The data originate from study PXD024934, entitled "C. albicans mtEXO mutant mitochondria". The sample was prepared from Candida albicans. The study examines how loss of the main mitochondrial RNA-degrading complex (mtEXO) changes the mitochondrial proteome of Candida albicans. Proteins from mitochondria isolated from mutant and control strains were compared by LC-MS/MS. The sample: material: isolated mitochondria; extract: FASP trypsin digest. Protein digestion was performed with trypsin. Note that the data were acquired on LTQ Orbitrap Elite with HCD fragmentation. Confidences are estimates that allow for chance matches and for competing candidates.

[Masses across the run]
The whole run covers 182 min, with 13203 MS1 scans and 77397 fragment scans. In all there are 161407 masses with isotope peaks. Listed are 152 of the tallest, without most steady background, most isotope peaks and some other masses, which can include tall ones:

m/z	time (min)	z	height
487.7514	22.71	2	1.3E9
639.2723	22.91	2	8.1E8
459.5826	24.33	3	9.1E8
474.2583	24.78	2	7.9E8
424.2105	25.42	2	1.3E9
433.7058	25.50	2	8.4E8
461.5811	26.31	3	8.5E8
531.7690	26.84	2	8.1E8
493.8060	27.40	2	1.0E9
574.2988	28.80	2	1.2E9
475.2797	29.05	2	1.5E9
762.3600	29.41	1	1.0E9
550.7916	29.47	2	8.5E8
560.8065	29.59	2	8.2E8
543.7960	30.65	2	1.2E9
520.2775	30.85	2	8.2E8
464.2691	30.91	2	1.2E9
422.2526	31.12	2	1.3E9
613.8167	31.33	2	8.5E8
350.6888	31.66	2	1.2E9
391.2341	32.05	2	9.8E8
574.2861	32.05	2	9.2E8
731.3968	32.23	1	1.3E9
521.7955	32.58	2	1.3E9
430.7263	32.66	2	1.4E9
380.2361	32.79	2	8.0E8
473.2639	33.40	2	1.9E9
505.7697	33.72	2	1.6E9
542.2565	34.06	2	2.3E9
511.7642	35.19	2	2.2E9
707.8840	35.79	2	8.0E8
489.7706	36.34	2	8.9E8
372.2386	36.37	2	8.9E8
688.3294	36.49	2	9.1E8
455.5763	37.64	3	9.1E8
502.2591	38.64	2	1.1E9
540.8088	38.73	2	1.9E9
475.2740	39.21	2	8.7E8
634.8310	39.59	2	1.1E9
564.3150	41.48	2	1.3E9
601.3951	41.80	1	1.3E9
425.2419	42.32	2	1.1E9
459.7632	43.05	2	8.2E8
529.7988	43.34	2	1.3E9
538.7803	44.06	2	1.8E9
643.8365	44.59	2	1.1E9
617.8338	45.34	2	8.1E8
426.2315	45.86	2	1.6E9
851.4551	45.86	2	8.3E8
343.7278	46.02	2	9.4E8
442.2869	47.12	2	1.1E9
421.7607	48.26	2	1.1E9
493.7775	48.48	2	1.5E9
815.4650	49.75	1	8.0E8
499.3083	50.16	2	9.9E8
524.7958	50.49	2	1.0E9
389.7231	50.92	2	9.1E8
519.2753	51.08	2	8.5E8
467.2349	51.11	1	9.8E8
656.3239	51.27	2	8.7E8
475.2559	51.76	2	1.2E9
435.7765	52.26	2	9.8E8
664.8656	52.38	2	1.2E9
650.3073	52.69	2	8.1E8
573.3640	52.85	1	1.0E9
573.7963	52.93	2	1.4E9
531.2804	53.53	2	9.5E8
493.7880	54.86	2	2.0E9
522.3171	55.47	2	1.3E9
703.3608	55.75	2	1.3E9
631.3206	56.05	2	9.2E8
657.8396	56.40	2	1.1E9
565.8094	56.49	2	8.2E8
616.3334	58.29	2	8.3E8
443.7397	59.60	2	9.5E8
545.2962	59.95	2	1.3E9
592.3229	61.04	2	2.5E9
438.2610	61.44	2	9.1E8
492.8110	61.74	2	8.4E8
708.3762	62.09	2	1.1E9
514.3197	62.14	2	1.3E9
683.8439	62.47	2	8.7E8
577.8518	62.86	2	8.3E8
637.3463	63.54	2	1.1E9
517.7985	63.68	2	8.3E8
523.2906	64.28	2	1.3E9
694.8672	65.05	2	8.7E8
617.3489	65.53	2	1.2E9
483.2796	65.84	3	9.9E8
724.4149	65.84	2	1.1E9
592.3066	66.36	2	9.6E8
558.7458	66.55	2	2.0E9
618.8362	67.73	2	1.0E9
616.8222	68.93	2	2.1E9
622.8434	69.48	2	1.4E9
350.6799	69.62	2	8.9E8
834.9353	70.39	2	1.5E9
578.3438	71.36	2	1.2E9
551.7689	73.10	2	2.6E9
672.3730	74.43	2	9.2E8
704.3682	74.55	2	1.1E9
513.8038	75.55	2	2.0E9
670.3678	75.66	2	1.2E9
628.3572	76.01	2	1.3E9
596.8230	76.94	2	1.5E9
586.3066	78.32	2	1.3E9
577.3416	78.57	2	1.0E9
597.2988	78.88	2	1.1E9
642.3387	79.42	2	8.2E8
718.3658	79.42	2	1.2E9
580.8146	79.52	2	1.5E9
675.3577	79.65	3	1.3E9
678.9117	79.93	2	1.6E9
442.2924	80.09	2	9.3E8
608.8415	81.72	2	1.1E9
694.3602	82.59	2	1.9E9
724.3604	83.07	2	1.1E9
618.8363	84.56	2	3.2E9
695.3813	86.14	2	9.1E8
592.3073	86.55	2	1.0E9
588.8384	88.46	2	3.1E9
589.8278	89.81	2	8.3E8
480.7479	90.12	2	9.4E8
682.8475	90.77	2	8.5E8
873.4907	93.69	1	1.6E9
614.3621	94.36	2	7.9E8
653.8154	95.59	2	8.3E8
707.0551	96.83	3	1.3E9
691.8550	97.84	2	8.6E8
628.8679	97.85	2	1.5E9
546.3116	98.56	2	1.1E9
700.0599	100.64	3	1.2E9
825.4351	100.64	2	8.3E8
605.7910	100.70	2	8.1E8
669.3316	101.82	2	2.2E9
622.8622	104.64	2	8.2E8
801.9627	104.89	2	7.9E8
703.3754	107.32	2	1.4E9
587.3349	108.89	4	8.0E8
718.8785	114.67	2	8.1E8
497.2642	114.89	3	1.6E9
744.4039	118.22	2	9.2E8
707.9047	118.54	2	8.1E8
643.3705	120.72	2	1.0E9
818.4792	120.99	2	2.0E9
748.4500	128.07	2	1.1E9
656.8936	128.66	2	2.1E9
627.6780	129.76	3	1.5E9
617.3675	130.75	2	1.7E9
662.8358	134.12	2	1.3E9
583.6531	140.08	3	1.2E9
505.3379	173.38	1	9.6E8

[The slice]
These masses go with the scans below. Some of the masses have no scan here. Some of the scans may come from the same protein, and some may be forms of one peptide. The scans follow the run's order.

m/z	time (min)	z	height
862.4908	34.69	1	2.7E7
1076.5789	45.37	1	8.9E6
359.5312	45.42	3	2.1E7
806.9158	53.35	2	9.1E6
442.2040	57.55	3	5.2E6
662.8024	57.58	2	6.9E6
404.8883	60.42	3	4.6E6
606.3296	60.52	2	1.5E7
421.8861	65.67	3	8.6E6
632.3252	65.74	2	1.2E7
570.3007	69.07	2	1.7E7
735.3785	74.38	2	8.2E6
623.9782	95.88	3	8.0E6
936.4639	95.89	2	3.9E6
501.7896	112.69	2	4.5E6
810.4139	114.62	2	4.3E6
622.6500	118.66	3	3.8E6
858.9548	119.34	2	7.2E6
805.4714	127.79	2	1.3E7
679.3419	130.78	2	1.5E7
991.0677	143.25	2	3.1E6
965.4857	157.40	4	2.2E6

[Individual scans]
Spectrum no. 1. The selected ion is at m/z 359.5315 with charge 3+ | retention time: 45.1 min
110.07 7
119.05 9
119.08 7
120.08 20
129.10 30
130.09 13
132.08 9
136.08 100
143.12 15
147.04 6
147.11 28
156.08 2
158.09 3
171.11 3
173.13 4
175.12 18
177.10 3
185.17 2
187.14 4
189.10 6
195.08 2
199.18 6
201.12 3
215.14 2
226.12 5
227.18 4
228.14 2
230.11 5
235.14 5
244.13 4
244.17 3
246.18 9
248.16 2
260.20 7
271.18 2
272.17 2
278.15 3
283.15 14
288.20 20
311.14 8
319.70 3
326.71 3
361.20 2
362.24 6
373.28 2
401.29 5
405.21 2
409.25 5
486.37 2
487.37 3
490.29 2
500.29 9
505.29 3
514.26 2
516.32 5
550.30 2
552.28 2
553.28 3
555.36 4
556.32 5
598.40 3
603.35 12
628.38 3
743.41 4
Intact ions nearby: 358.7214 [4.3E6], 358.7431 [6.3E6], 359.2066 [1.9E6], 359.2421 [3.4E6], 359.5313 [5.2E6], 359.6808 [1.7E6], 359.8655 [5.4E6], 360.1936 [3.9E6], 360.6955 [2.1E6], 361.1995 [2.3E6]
Top hit: YGIDKPDLR (confident)
Identified fragments: 136.08 = immonium Y, 158.09 = y1-NH3, 175.12 = y1, 271.18 = y2-NH3, 288.20 = y2, 500.29 = y4, 628.38 = y5, 743.41 = y6

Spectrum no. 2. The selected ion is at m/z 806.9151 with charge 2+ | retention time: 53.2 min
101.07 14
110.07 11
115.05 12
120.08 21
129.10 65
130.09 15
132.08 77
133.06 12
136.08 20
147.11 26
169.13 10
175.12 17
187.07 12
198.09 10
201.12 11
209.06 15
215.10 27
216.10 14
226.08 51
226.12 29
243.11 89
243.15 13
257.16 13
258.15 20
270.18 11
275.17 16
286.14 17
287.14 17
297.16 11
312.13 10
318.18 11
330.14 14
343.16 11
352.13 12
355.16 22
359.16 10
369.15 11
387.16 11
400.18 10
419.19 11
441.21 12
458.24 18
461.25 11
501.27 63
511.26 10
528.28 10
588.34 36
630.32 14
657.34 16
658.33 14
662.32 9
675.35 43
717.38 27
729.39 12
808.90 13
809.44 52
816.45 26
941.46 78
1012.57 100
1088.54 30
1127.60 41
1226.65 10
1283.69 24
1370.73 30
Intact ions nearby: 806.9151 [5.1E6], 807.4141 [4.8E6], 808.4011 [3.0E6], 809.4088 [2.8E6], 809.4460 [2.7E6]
Top hit: NQSGVDPVVESPTGVK (confident)
Identified fragments: 101.07 = immonium Q, 129.10 = y1-H2O, 130.09 = y1-NH3, 147.11 = y1, 226.08 = b2-NH3, 243.11 = b2, 258.15 = int. TGV, 286.14 = int. SPT, 330.14 = b3, 343.16 = int. SPTG, 359.16 = int. SGVD, 369.15 = b4-H2O, 387.16 = b4, 588.34 = y6, 717.38 = y7, 816.45 = y8, 1012.57 = y10, 1127.60 = y11, 1283.69 = y13, 1370.73 = y14

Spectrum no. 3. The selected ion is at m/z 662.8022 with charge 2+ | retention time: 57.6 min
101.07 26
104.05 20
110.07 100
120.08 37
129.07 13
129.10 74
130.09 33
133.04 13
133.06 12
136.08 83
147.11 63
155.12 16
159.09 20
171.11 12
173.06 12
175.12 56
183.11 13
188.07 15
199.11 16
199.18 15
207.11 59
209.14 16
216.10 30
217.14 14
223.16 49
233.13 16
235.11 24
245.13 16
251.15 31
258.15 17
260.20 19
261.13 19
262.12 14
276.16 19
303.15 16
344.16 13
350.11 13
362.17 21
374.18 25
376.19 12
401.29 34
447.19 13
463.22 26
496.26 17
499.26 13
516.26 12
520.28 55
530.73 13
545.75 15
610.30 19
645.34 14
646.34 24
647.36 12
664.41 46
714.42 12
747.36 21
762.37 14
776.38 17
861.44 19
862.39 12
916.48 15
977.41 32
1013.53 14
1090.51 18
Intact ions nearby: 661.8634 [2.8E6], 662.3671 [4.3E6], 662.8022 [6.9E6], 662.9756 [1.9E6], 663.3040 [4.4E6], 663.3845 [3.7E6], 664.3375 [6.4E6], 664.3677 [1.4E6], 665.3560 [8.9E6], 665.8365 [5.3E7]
Top hit: SFIDDHNFSSR (confident)
Identified fragments: 110.07 = immonium H, 120.08 = immonium F, 175.12 = y1, 207.11 = a2, 235.11 = b2, 374.18 = y6^2, 376.19 = int. FID, 463.22 = b4, 496.26 = y4, 545.75 = y9^2, 610.30 = y5, 747.36 = y6, 862.39 = y7, 977.41 = y8, 1090.51 = y9

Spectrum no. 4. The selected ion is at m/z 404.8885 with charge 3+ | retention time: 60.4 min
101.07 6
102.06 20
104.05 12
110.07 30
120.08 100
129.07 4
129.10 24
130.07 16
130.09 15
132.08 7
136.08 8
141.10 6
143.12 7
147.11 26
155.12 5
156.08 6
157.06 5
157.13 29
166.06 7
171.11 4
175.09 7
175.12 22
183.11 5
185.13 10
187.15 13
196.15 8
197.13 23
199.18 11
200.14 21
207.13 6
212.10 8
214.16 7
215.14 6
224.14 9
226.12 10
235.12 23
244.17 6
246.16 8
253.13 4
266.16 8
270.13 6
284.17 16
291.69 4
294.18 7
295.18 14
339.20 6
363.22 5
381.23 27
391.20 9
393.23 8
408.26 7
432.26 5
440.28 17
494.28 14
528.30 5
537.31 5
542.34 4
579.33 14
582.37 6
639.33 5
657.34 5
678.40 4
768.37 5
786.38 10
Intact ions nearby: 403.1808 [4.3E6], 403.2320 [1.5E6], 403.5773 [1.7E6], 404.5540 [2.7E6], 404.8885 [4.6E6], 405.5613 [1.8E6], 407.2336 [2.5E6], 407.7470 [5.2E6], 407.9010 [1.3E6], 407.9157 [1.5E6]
Top hit: QLAIEEFPHK picked at isotope +1 (confident)
Identified fragments: 101.07 = a1, 102.06 = immonium E, 110.07 = immonium H, 120.08 = immonium F, 129.10 = y1-H2O, 130.09 = y1-NH3, 147.11 = y1, 214.16 = a2, 224.14 = b2-H2O, 266.16 = y2-H2O, 284.17 = y2, 295.18 = b3-H2O, 363.22 = y3-H2O, 381.23 = y3, 408.26 = b4-H2O, 528.30 = y4, 537.31 = b5-H2O, 639.33 = y5-H2O, 657.34 = y5, 768.37 = y6-H2O, 786.38 = y6

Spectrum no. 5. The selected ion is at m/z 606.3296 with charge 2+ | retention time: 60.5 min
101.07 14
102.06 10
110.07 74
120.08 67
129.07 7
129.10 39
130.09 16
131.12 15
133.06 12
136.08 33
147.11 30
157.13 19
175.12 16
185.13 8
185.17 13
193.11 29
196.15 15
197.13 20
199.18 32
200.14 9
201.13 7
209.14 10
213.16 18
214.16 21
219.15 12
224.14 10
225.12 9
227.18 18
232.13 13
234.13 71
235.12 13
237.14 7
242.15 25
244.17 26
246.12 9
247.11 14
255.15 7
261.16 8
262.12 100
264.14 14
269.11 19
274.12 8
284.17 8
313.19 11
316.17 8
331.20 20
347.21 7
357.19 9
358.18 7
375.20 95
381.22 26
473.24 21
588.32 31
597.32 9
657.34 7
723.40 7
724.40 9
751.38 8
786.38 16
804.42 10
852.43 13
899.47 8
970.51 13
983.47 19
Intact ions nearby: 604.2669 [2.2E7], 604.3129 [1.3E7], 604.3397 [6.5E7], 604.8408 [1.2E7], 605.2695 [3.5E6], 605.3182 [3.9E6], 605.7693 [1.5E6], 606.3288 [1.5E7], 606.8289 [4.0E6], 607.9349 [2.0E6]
Top hit: QLAIEEFPHK (confident)
Identified fragments: 101.07 = a1, 102.06 = immonium E, 110.07 = immonium H, 120.08 = immonium F, 129.10 = y1-H2O, 130.09 = y1-NH3, 147.11 = y1, 214.16 = a2, 224.14 = b2-H2O, 225.12 = b2-NH3, 242.15 = b2, 284.17 = y2, 313.19 = b3, 381.22 = y3, 597.32 = parent-H2O^2, 657.34 = y5, 786.38 = y6, 899.47 = y7, 970.51 = y8
Probably mixed in: LIMTYPASTGR, 2+, precursor 605.32. Ions: 175.12 = y1, 227.18 = b2, 588.32 = y6, 751.38 = y7, 852.43 = y8, 983.47 = y9

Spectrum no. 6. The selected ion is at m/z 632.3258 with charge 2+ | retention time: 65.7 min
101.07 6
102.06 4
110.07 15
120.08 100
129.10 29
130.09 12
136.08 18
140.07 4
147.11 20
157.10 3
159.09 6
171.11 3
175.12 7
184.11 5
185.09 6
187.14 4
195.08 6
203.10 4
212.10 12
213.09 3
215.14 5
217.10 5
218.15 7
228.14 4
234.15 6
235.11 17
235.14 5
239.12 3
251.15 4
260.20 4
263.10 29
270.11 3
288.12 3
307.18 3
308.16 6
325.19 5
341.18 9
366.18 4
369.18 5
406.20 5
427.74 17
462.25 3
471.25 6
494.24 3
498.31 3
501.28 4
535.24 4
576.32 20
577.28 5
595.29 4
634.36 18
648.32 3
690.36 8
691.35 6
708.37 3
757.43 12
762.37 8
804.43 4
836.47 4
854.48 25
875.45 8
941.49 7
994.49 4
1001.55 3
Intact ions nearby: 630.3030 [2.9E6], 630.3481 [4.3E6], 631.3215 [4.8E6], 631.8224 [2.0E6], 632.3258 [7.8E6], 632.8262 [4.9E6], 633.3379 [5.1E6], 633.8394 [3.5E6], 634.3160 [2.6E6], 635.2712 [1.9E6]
Top hit: FDFPSATHTIK (confident)
Identified fragments: 110.07 = immonium H, 120.08 = immonium F, 129.10 = y1-H2O, 130.09 = y1-NH3, 147.11 = y1, 157.10 = int. PS-CO, 185.09 = int. PS, 187.14 = int. TI-CO, 215.14 = int. TI, 235.11 = a2, 239.12 = int. TH, 260.20 = y2, 263.10 = b2, 427.74 = y8^2, 494.24 = int. PSATH, 498.31 = y4, 501.28 = y9^2, 595.29 = int. PSATHT, 757.43 = y7, 836.47 = y8-H2O, 854.48 = y8, 1001.55 = y9

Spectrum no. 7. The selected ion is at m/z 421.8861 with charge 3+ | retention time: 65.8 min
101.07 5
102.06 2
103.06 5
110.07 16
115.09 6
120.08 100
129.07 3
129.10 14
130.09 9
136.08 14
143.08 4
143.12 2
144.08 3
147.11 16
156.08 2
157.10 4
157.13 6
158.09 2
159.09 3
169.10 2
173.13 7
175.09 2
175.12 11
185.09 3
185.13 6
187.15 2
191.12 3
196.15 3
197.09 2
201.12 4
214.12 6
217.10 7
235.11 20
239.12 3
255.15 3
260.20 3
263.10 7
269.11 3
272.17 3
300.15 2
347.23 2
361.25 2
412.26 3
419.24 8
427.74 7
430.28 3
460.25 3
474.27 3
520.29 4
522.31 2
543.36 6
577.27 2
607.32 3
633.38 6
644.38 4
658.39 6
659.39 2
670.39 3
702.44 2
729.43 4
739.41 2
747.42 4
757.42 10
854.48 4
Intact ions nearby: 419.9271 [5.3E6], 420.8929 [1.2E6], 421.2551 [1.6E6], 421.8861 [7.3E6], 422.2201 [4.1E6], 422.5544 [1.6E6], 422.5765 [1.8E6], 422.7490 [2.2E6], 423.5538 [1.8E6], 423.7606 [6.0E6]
Same neutral mass as scan 6, at another charge and at about the same time. The peaks in common include scan 6's b2, y1, y2, y7, y8 and y8^2.
Top hit: FDFPSATHTIK (confident)
Identified fragments: 110.07 = immonium H, 120.08 = immonium F, 129.10 = y1-H2O, 130.09 = y1-NH3, 147.11 = y1, 157.10 = int. PS-CO, 185.09 = int. PS, 235.11 = a2, 239.12 = int. TH, 260.20 = y2, 263.10 = b2, 361.25 = y3, 427.74 = y8^2, 670.39 = y6, 739.41 = y7-H2O, 757.42 = y7, 854.48 = y8

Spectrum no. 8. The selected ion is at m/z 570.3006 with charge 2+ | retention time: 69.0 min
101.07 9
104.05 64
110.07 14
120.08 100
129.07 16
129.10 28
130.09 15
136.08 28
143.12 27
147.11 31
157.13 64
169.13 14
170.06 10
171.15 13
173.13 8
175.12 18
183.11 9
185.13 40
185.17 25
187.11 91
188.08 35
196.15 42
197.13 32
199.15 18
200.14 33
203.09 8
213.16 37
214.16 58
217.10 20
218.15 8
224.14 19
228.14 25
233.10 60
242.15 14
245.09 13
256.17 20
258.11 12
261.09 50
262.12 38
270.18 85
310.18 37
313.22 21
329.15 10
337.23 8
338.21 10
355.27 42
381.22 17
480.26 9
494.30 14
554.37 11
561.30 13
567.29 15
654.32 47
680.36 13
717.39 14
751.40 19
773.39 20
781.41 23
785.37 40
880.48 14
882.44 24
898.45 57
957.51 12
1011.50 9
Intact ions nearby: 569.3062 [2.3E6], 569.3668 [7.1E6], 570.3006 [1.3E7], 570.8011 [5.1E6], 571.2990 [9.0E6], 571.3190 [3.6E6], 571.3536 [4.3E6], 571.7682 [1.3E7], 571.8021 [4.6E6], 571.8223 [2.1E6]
Top hit: QILMSSGFTR (confident)
Identified fragments: 101.07 = a1, 104.05 = immonium M, 120.08 = immonium F, 175.12 = y1, 214.16 = a2, 224.14 = b2-H2O, 242.15 = b2, 337.23 = b3-H2O, 338.21 = b3-NH3, 480.26 = y4, 561.30 = parent-H2O^2, 567.29 = y5, 654.32 = y6, 785.37 = y7, 898.45 = y8

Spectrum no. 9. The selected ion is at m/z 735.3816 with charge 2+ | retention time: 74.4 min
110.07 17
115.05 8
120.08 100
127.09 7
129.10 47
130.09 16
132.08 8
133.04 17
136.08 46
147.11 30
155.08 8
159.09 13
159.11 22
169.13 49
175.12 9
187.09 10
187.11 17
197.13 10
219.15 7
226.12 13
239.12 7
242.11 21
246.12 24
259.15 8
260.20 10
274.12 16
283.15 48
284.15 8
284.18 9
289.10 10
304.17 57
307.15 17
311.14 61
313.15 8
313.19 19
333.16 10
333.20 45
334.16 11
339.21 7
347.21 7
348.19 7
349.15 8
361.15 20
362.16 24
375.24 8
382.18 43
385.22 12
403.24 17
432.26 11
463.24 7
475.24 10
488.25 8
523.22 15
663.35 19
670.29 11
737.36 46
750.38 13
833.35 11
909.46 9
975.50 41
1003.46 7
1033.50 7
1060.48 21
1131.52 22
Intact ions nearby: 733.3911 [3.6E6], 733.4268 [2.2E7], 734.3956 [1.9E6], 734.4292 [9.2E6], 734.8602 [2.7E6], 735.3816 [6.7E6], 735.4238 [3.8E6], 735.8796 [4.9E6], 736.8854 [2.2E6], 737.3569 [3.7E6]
Top hit: FYALPQSPQQYK (confident)
Identified fragments: 120.08 = immonium F, 129.10 = y1-H2O, 130.09 = y1-NH3, 136.08 = immonium Y, 147.11 = y1, 283.15 = a2, 311.14 = b2, 313.15 = int. PQS, 339.21 = int. LPQ, 348.19 = int. YAL, 382.18 = b3, 488.25 = y8^2, 663.35 = y5, 750.38 = y6, 975.50 = y8
Probably mixed in: SGPVAGGIYFSEC(cam)K, 2+, precursor 736.35. Ions: 242.11 = b3, 307.15 = y2, 523.22 = y4, 670.29 = y5, 833.35 = y6, 1003.46 = y8, 1060.48 = y9, 1131.52 = y10

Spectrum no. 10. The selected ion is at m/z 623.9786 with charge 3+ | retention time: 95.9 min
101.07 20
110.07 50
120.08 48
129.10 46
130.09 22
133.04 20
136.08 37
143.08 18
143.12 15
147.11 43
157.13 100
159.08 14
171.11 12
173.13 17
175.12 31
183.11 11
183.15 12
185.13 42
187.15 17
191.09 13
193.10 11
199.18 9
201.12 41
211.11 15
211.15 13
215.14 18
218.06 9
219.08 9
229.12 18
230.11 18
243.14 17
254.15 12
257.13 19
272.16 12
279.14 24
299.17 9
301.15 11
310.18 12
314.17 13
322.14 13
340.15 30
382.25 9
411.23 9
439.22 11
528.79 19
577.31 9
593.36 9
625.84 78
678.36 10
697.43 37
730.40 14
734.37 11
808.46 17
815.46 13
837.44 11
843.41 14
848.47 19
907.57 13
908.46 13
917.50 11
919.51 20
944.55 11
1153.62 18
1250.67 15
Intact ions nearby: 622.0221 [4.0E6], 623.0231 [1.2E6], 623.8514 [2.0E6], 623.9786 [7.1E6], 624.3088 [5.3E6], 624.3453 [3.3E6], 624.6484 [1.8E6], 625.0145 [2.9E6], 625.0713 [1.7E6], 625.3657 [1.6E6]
Top hit: ALSMGC(cam)PPHAGLALGFDR (confident)
Identified fragments: 110.07 = immonium H, 120.08 = immonium F, 133.04 = immonium C(cam), 157.13 = a2, 175.12 = y1, 185.13 = b2, 254.15 = b3-H2O, 272.16 = b3, 528.79 = y10^2, 577.31 = y11^2, 625.84 = y12^2, 678.36 = y6, 734.37 = y14^2, 843.41 = y16^2, 848.47 = y8, 919.51 = y9, 1153.62 = y11, 1250.67 = y12

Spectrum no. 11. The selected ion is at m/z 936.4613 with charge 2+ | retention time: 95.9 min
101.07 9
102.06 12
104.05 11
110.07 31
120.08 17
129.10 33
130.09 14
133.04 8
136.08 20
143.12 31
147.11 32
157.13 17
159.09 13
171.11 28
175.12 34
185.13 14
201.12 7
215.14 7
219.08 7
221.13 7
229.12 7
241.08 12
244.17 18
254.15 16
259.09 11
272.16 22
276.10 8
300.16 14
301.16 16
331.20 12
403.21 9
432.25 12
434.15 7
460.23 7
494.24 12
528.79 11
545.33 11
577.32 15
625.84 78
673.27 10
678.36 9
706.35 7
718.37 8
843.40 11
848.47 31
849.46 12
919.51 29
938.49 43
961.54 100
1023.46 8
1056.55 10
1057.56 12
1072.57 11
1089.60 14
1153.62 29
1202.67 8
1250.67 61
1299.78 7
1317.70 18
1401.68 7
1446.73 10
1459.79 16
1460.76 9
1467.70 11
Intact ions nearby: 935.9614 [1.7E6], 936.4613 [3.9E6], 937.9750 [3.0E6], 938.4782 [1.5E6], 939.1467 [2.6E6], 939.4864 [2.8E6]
Top hit: ALSMGC(cam)PPHAGLALGFDR picked at isotope +2 (confident)
Identified fragments: 104.05 = immonium M, 110.07 = immonium H, 120.08 = immonium F, 133.04 = immonium C(cam), 143.12 = int. GL-CO, 157.13 = a2, 171.11 = int. GL, 175.12 = y1, 185.13 = b2, 201.12 = int. LS, 219.08 = int. SM, 244.17 = a3, 254.15 = b3-H2O, 272.16 = b3, 276.10 = int. SMG, 403.21 = b4, 460.23 = b5, 494.24 = y4, 528.79 = y10^2, 577.32 = y11^2, 625.84 = y12^2, 678.36 = y6, 843.40 = y16^2, 848.47 = y8, 919.51 = y9, 1153.62 = y11, 1250.67 = y12

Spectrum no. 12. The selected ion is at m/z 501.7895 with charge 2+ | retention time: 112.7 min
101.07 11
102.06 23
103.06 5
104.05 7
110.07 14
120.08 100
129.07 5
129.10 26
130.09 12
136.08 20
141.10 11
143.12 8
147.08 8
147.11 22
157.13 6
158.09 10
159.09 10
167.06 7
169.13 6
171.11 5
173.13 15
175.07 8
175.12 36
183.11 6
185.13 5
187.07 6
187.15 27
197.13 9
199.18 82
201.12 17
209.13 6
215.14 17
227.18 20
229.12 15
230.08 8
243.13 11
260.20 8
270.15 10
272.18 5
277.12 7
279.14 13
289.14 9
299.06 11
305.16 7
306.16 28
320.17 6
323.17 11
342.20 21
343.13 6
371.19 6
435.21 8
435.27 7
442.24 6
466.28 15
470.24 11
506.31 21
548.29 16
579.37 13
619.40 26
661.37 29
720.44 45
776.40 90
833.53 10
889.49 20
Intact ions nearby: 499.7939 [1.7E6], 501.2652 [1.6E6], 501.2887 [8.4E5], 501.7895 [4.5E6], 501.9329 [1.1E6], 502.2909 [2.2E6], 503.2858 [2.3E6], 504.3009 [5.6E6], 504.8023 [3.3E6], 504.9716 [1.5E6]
Top hit: IIDLLEMR (confident)
Identified fragments: 102.06 = immonium E, 104.05 = immonium M, 158.09 = y1-NH3, 175.12 = y1, 199.18 = a2, 227.18 = b2, 289.14 = y2-NH3, 306.16 = y2, 342.20 = b3, 435.21 = y3, 548.29 = y4, 661.37 = y5, 776.40 = y6, 889.49 = y7

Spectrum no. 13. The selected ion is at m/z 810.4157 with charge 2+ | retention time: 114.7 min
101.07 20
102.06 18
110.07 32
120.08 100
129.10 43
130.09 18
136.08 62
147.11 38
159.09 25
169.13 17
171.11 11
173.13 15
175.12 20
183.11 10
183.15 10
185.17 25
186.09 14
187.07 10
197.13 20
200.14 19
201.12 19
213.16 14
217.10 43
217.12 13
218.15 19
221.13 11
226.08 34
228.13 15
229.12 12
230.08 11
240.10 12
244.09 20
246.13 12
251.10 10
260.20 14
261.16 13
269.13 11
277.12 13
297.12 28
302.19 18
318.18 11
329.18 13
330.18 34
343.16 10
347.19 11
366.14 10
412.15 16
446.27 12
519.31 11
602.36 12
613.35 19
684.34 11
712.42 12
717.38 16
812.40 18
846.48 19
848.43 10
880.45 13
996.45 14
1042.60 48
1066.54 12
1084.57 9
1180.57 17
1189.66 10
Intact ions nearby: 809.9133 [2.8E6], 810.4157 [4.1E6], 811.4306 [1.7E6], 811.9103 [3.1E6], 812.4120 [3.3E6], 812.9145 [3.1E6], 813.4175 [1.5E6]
Top hit: ENADFPVVEVC(cam)VLK picked at isotope +1 (confident)
Identified fragments: 102.06 = a1, 120.08 = immonium F, 129.10 = y1-H2O, 130.09 = y1-NH3, 147.11 = y1, 226.08 = b2-H2O, 244.09 = b2, 260.20 = y2, 297.12 = b3-H2O, 412.15 = b4-H2O, 519.31 = y4, 846.48 = y7, 1042.60 = y9, 1189.66 = y10

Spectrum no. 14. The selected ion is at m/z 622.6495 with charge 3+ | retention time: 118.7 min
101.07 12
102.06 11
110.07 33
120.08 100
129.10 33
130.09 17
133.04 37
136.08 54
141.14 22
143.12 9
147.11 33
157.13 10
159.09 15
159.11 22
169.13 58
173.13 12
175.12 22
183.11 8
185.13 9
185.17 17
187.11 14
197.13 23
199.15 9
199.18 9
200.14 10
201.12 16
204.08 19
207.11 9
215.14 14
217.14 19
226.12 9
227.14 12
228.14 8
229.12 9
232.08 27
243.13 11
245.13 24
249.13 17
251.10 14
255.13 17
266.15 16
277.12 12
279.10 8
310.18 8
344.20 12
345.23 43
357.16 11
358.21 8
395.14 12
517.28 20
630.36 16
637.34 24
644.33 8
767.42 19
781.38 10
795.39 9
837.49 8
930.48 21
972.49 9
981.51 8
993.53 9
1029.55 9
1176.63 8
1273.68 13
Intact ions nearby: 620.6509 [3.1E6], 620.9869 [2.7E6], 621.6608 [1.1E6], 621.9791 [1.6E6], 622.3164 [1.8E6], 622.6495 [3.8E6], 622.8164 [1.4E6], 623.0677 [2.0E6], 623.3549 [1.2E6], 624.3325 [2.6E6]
Top hit: TPQNRPMGVSREEYAK picked at isotope +3 (possible)
Identified fragments: 101.07 = immonium Q, 102.06 = immonium E, 129.10 = y1-H2O, 130.09 = y1-NH3, 136.08 = immonium Y, 147.11 = y1, 200.14 = y2-H2O, 201.12 = y2-NH3, 795.39 = y6, 981.51 = b9

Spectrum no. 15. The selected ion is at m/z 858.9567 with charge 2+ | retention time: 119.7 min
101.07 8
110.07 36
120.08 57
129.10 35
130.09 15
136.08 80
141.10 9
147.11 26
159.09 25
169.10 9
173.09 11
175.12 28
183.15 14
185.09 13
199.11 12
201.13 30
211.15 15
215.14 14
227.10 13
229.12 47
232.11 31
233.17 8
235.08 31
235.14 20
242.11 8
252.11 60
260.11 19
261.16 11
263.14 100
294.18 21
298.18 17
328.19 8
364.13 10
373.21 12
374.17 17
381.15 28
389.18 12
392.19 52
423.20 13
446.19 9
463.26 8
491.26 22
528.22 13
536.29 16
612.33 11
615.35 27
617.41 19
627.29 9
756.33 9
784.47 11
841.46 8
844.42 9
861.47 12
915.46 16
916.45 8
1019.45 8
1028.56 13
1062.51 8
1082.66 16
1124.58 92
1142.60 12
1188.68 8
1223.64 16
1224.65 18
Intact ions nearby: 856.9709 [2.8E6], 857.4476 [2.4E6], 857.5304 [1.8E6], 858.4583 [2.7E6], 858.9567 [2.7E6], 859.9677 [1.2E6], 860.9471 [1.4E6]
Top hit: NHEFVEIETPLLFK picked at isotope +1 (confident)
Identified fragments: 110.07 = immonium H, 120.08 = immonium F, 129.10 = y1-H2O, 130.09 = y1-NH3, 147.11 = y1, 235.08 = b2-NH3, 252.11 = b2, 294.18 = y2, 364.13 = b3-NH3, 381.15 = b3, 528.22 = b4, 617.41 = y5, 627.29 = b5, 756.33 = b6, 1188.68 = y10

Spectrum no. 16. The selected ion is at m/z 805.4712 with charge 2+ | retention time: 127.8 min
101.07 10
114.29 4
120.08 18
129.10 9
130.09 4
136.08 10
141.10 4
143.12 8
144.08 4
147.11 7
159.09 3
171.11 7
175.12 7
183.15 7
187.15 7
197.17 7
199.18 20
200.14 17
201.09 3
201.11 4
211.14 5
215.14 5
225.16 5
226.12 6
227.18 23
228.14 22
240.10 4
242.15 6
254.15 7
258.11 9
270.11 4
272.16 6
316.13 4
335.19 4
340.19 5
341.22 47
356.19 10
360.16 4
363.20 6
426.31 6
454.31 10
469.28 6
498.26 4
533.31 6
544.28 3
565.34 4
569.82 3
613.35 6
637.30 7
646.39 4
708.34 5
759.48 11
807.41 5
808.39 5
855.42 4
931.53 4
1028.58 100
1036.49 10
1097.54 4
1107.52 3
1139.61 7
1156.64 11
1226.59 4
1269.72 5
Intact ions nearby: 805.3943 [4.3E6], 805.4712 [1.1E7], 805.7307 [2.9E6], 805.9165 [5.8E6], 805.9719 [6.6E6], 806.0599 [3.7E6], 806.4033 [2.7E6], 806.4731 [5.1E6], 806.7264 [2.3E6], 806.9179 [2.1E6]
Top hit: LLNLQPGDILAVSTR (confident)
Identified fragments: 101.07 = immonium Q, 143.12 = int. AV-CO, 171.11 = int. AV, 175.12 = y1, 199.18 = a2, 200.14 = int. LN-CO, 226.12 = int. QP, 227.18 = b2, 228.14 = int. LN, 242.15 = int. LQ, 270.11 = int. PGD, 341.22 = b3, 356.19 = int. NLQ, 363.20 = y3, 426.31 = a4, 454.31 = b4, 469.28 = int. LNLQ, 533.31 = y5, 565.34 = b5-NH3, 569.82 = y11-H2O^2, 646.39 = y6, 759.48 = y7, 931.53 = y9, 1028.58 = y10, 1139.61 = y11-NH3, 1156.64 = y11, 1269.72 = y12

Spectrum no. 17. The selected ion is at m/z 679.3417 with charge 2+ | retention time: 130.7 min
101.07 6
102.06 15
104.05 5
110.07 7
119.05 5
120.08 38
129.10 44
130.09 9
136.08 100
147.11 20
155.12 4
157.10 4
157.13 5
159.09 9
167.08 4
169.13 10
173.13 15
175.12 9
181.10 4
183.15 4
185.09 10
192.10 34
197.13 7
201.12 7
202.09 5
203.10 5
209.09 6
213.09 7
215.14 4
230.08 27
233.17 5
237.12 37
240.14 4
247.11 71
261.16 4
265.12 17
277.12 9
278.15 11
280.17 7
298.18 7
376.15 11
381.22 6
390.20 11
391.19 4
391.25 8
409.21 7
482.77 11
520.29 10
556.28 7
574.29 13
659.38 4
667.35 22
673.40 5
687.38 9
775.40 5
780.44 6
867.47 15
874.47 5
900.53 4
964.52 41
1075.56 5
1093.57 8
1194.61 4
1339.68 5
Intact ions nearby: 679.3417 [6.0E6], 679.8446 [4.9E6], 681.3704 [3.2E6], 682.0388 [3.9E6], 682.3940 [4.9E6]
Top hit: YTEPSIFELMK (confident)
Identified fragments: 102.06 = immonium E, 104.05 = immonium M, 120.08 = immonium F, 129.10 = y1-H2O, 130.09 = y1-NH3, 136.08 = immonium Y, 147.11 = y1, 157.10 = int. PS-CO, 167.08 = int. PS-H2O, 173.13 = int. SI-CO, 185.09 = int. PS, 201.12 = int. SI, 233.17 = int. IF-CO, 237.12 = a2, 247.11 = b2-H2O, 261.16 = int. IF, 265.12 = b2, 277.12 = int. FE, 278.15 = y2, 280.17 = int. PSI-H2O, 298.18 = int. PSI, 376.15 = b3-H2O, 390.20 = int. IFE, 482.77 = y8^2, 520.29 = y4, 574.29 = int. PSIFE, 667.35 = y5, 687.38 = int. PSIFEL, 780.44 = y6, 867.47 = y7, 964.52 = y8, 1075.56 = y9-H2O, 1093.57 = y9, 1194.61 = y10

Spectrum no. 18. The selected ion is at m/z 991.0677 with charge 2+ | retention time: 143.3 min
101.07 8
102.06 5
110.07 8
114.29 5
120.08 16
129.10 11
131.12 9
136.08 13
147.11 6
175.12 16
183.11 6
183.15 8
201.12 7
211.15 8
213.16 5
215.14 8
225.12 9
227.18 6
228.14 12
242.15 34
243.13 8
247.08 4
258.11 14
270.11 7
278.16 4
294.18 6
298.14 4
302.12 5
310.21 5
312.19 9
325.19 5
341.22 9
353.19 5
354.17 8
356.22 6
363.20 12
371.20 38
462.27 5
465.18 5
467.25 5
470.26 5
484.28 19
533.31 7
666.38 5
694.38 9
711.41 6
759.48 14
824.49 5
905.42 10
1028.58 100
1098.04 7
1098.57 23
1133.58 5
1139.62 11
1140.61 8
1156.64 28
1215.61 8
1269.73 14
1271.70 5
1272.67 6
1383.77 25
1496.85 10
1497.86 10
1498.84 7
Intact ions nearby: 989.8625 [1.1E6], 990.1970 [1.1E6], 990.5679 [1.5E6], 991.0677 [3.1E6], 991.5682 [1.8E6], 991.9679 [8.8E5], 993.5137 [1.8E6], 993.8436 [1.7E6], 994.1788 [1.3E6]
Top hit: LQELLNLQPGDILAVSTR picked at isotope +1 (confident)
Identified fragments: 101.07 = immonium Q, 102.06 = immonium E, 175.12 = y1, 215.14 = int. EL-CO, 225.12 = b2-NH3, 227.18 = int. LL, 228.14 = int. LN, 242.15 = b2, 243.13 = int. EL, 258.11 = int. QE, 270.11 = int. PGD, 341.22 = int. LLN, 353.19 = b3-H2O, 354.17 = b3-NH3, 356.22 = int. ELL, 363.20 = y3, 371.20 = b3, 462.27 = y4, 467.25 = b4-NH3, 470.26 = int. ELLN, 484.28 = b4, 533.31 = y5, 694.38 = b6-NH3, 711.41 = b6, 759.48 = y7, 824.49 = b7, 1028.58 = y10, 1139.62 = y11-NH3, 1156.64 = y11, 1269.73 = y12, 1383.77 = y13, 1496.85 = y14, 1497.86 = y14+i

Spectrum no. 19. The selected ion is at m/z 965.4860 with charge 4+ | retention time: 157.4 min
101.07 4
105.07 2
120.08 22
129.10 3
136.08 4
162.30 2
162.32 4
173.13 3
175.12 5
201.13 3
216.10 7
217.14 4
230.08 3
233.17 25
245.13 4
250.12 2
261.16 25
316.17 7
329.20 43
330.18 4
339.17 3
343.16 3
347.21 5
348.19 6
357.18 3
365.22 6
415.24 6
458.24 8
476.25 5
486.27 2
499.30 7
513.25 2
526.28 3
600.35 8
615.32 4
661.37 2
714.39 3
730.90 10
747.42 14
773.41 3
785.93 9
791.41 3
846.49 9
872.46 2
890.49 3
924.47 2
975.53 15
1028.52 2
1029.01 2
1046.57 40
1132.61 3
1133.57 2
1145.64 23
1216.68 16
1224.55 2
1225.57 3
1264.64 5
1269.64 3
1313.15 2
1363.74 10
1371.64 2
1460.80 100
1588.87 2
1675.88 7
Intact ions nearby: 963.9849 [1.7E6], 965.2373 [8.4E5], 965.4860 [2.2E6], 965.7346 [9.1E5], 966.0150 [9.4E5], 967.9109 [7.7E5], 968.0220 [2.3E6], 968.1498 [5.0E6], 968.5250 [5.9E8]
Top hit: unassigned

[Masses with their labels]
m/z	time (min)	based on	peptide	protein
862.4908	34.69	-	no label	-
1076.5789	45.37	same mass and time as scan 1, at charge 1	YGIDKPDLR	Aspartate--tRNA ligase (A0A1D8PD81)
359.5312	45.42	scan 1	YGIDKPDLR	Aspartate--tRNA ligase (A0A1D8PD81)
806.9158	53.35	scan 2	NQSGVDPVVESPTGVK	Aspartate--tRNA ligase (A0A1D8PD81)
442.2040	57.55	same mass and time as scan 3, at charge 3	SFIDDHNFSSR	Aspartate--tRNA ligase (A0A1D8PD81)
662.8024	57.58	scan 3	SFIDDHNFSSR	Aspartate--tRNA ligase (A0A1D8PD81)
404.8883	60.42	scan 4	QLAIEEFPHK picked at isotope +1	Aspartate--tRNA ligase (A0A1D8PD81)
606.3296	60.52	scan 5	QLAIEEFPHK	Aspartate--tRNA ligase (A0A1D8PD81)
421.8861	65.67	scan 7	FDFPSATHTIK	Aspartate--tRNA ligase (A0A1D8PD81)
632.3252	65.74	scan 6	FDFPSATHTIK	Aspartate--tRNA ligase (A0A1D8PD81)
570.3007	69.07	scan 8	QILMSSGFTR	Aspartate--tRNA ligase (A0A1D8PD81)
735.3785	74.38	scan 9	FYALPQSPQQYK	Aspartate--tRNA ligase (A0A1D8PD81)
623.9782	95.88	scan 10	ALSMGC(cam)PPHAGLALGFDR	Aspartate--tRNA ligase (A0A1D8PD81)
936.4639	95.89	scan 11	ALSMGC(cam)PPHAGLALGFDR picked at isotope +2	Aspartate--tRNA ligase (A0A1D8PD81)
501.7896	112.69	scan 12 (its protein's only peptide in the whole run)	IIDLLEMR	CDR3 (rests on one peptide)
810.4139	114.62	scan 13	ENADFPVVEVC(cam)VLK picked at isotope +1	Aspartate--tRNA ligase (A0A1D8PD81)
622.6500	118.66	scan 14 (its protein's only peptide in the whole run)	TPQNRPMGVSREEYAK picked at isotope +3 (uncertain)	CDR3, if the peptide is right (rests on one peptide)
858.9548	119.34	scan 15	NHEFVEIETPLLFK picked at isotope +1	Aspartate--tRNA ligase (A0A1D8PD81)
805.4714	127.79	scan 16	LLNLQPGDILAVSTR	Aspartate--tRNA ligase (A0A1D8PD81)
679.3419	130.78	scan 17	YTEPSIFELMK	Aspartate--tRNA ligase (A0A1D8PD81)
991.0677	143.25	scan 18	LQELLNLQPGDILAVSTR picked at isotope +1	Aspartate--tRNA ligase (A0A1D8PD81)
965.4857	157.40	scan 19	no label	-

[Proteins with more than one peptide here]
- Scans 1, 2, 3, 4, 5, 6, 7, 8, 9, 10, 11, 13, 15, 16, 17 and 18: 13 peptides of Aspartate--tRNA ligase (CAALFM_C104030WA, A0A1D8PD81). These scans cover residues 43-53, 107-117, 210-223, 242-263, 355-363, 379-392, 407-417, 454-471, 487-496, 633-650 and 670-685 of its 698 residues.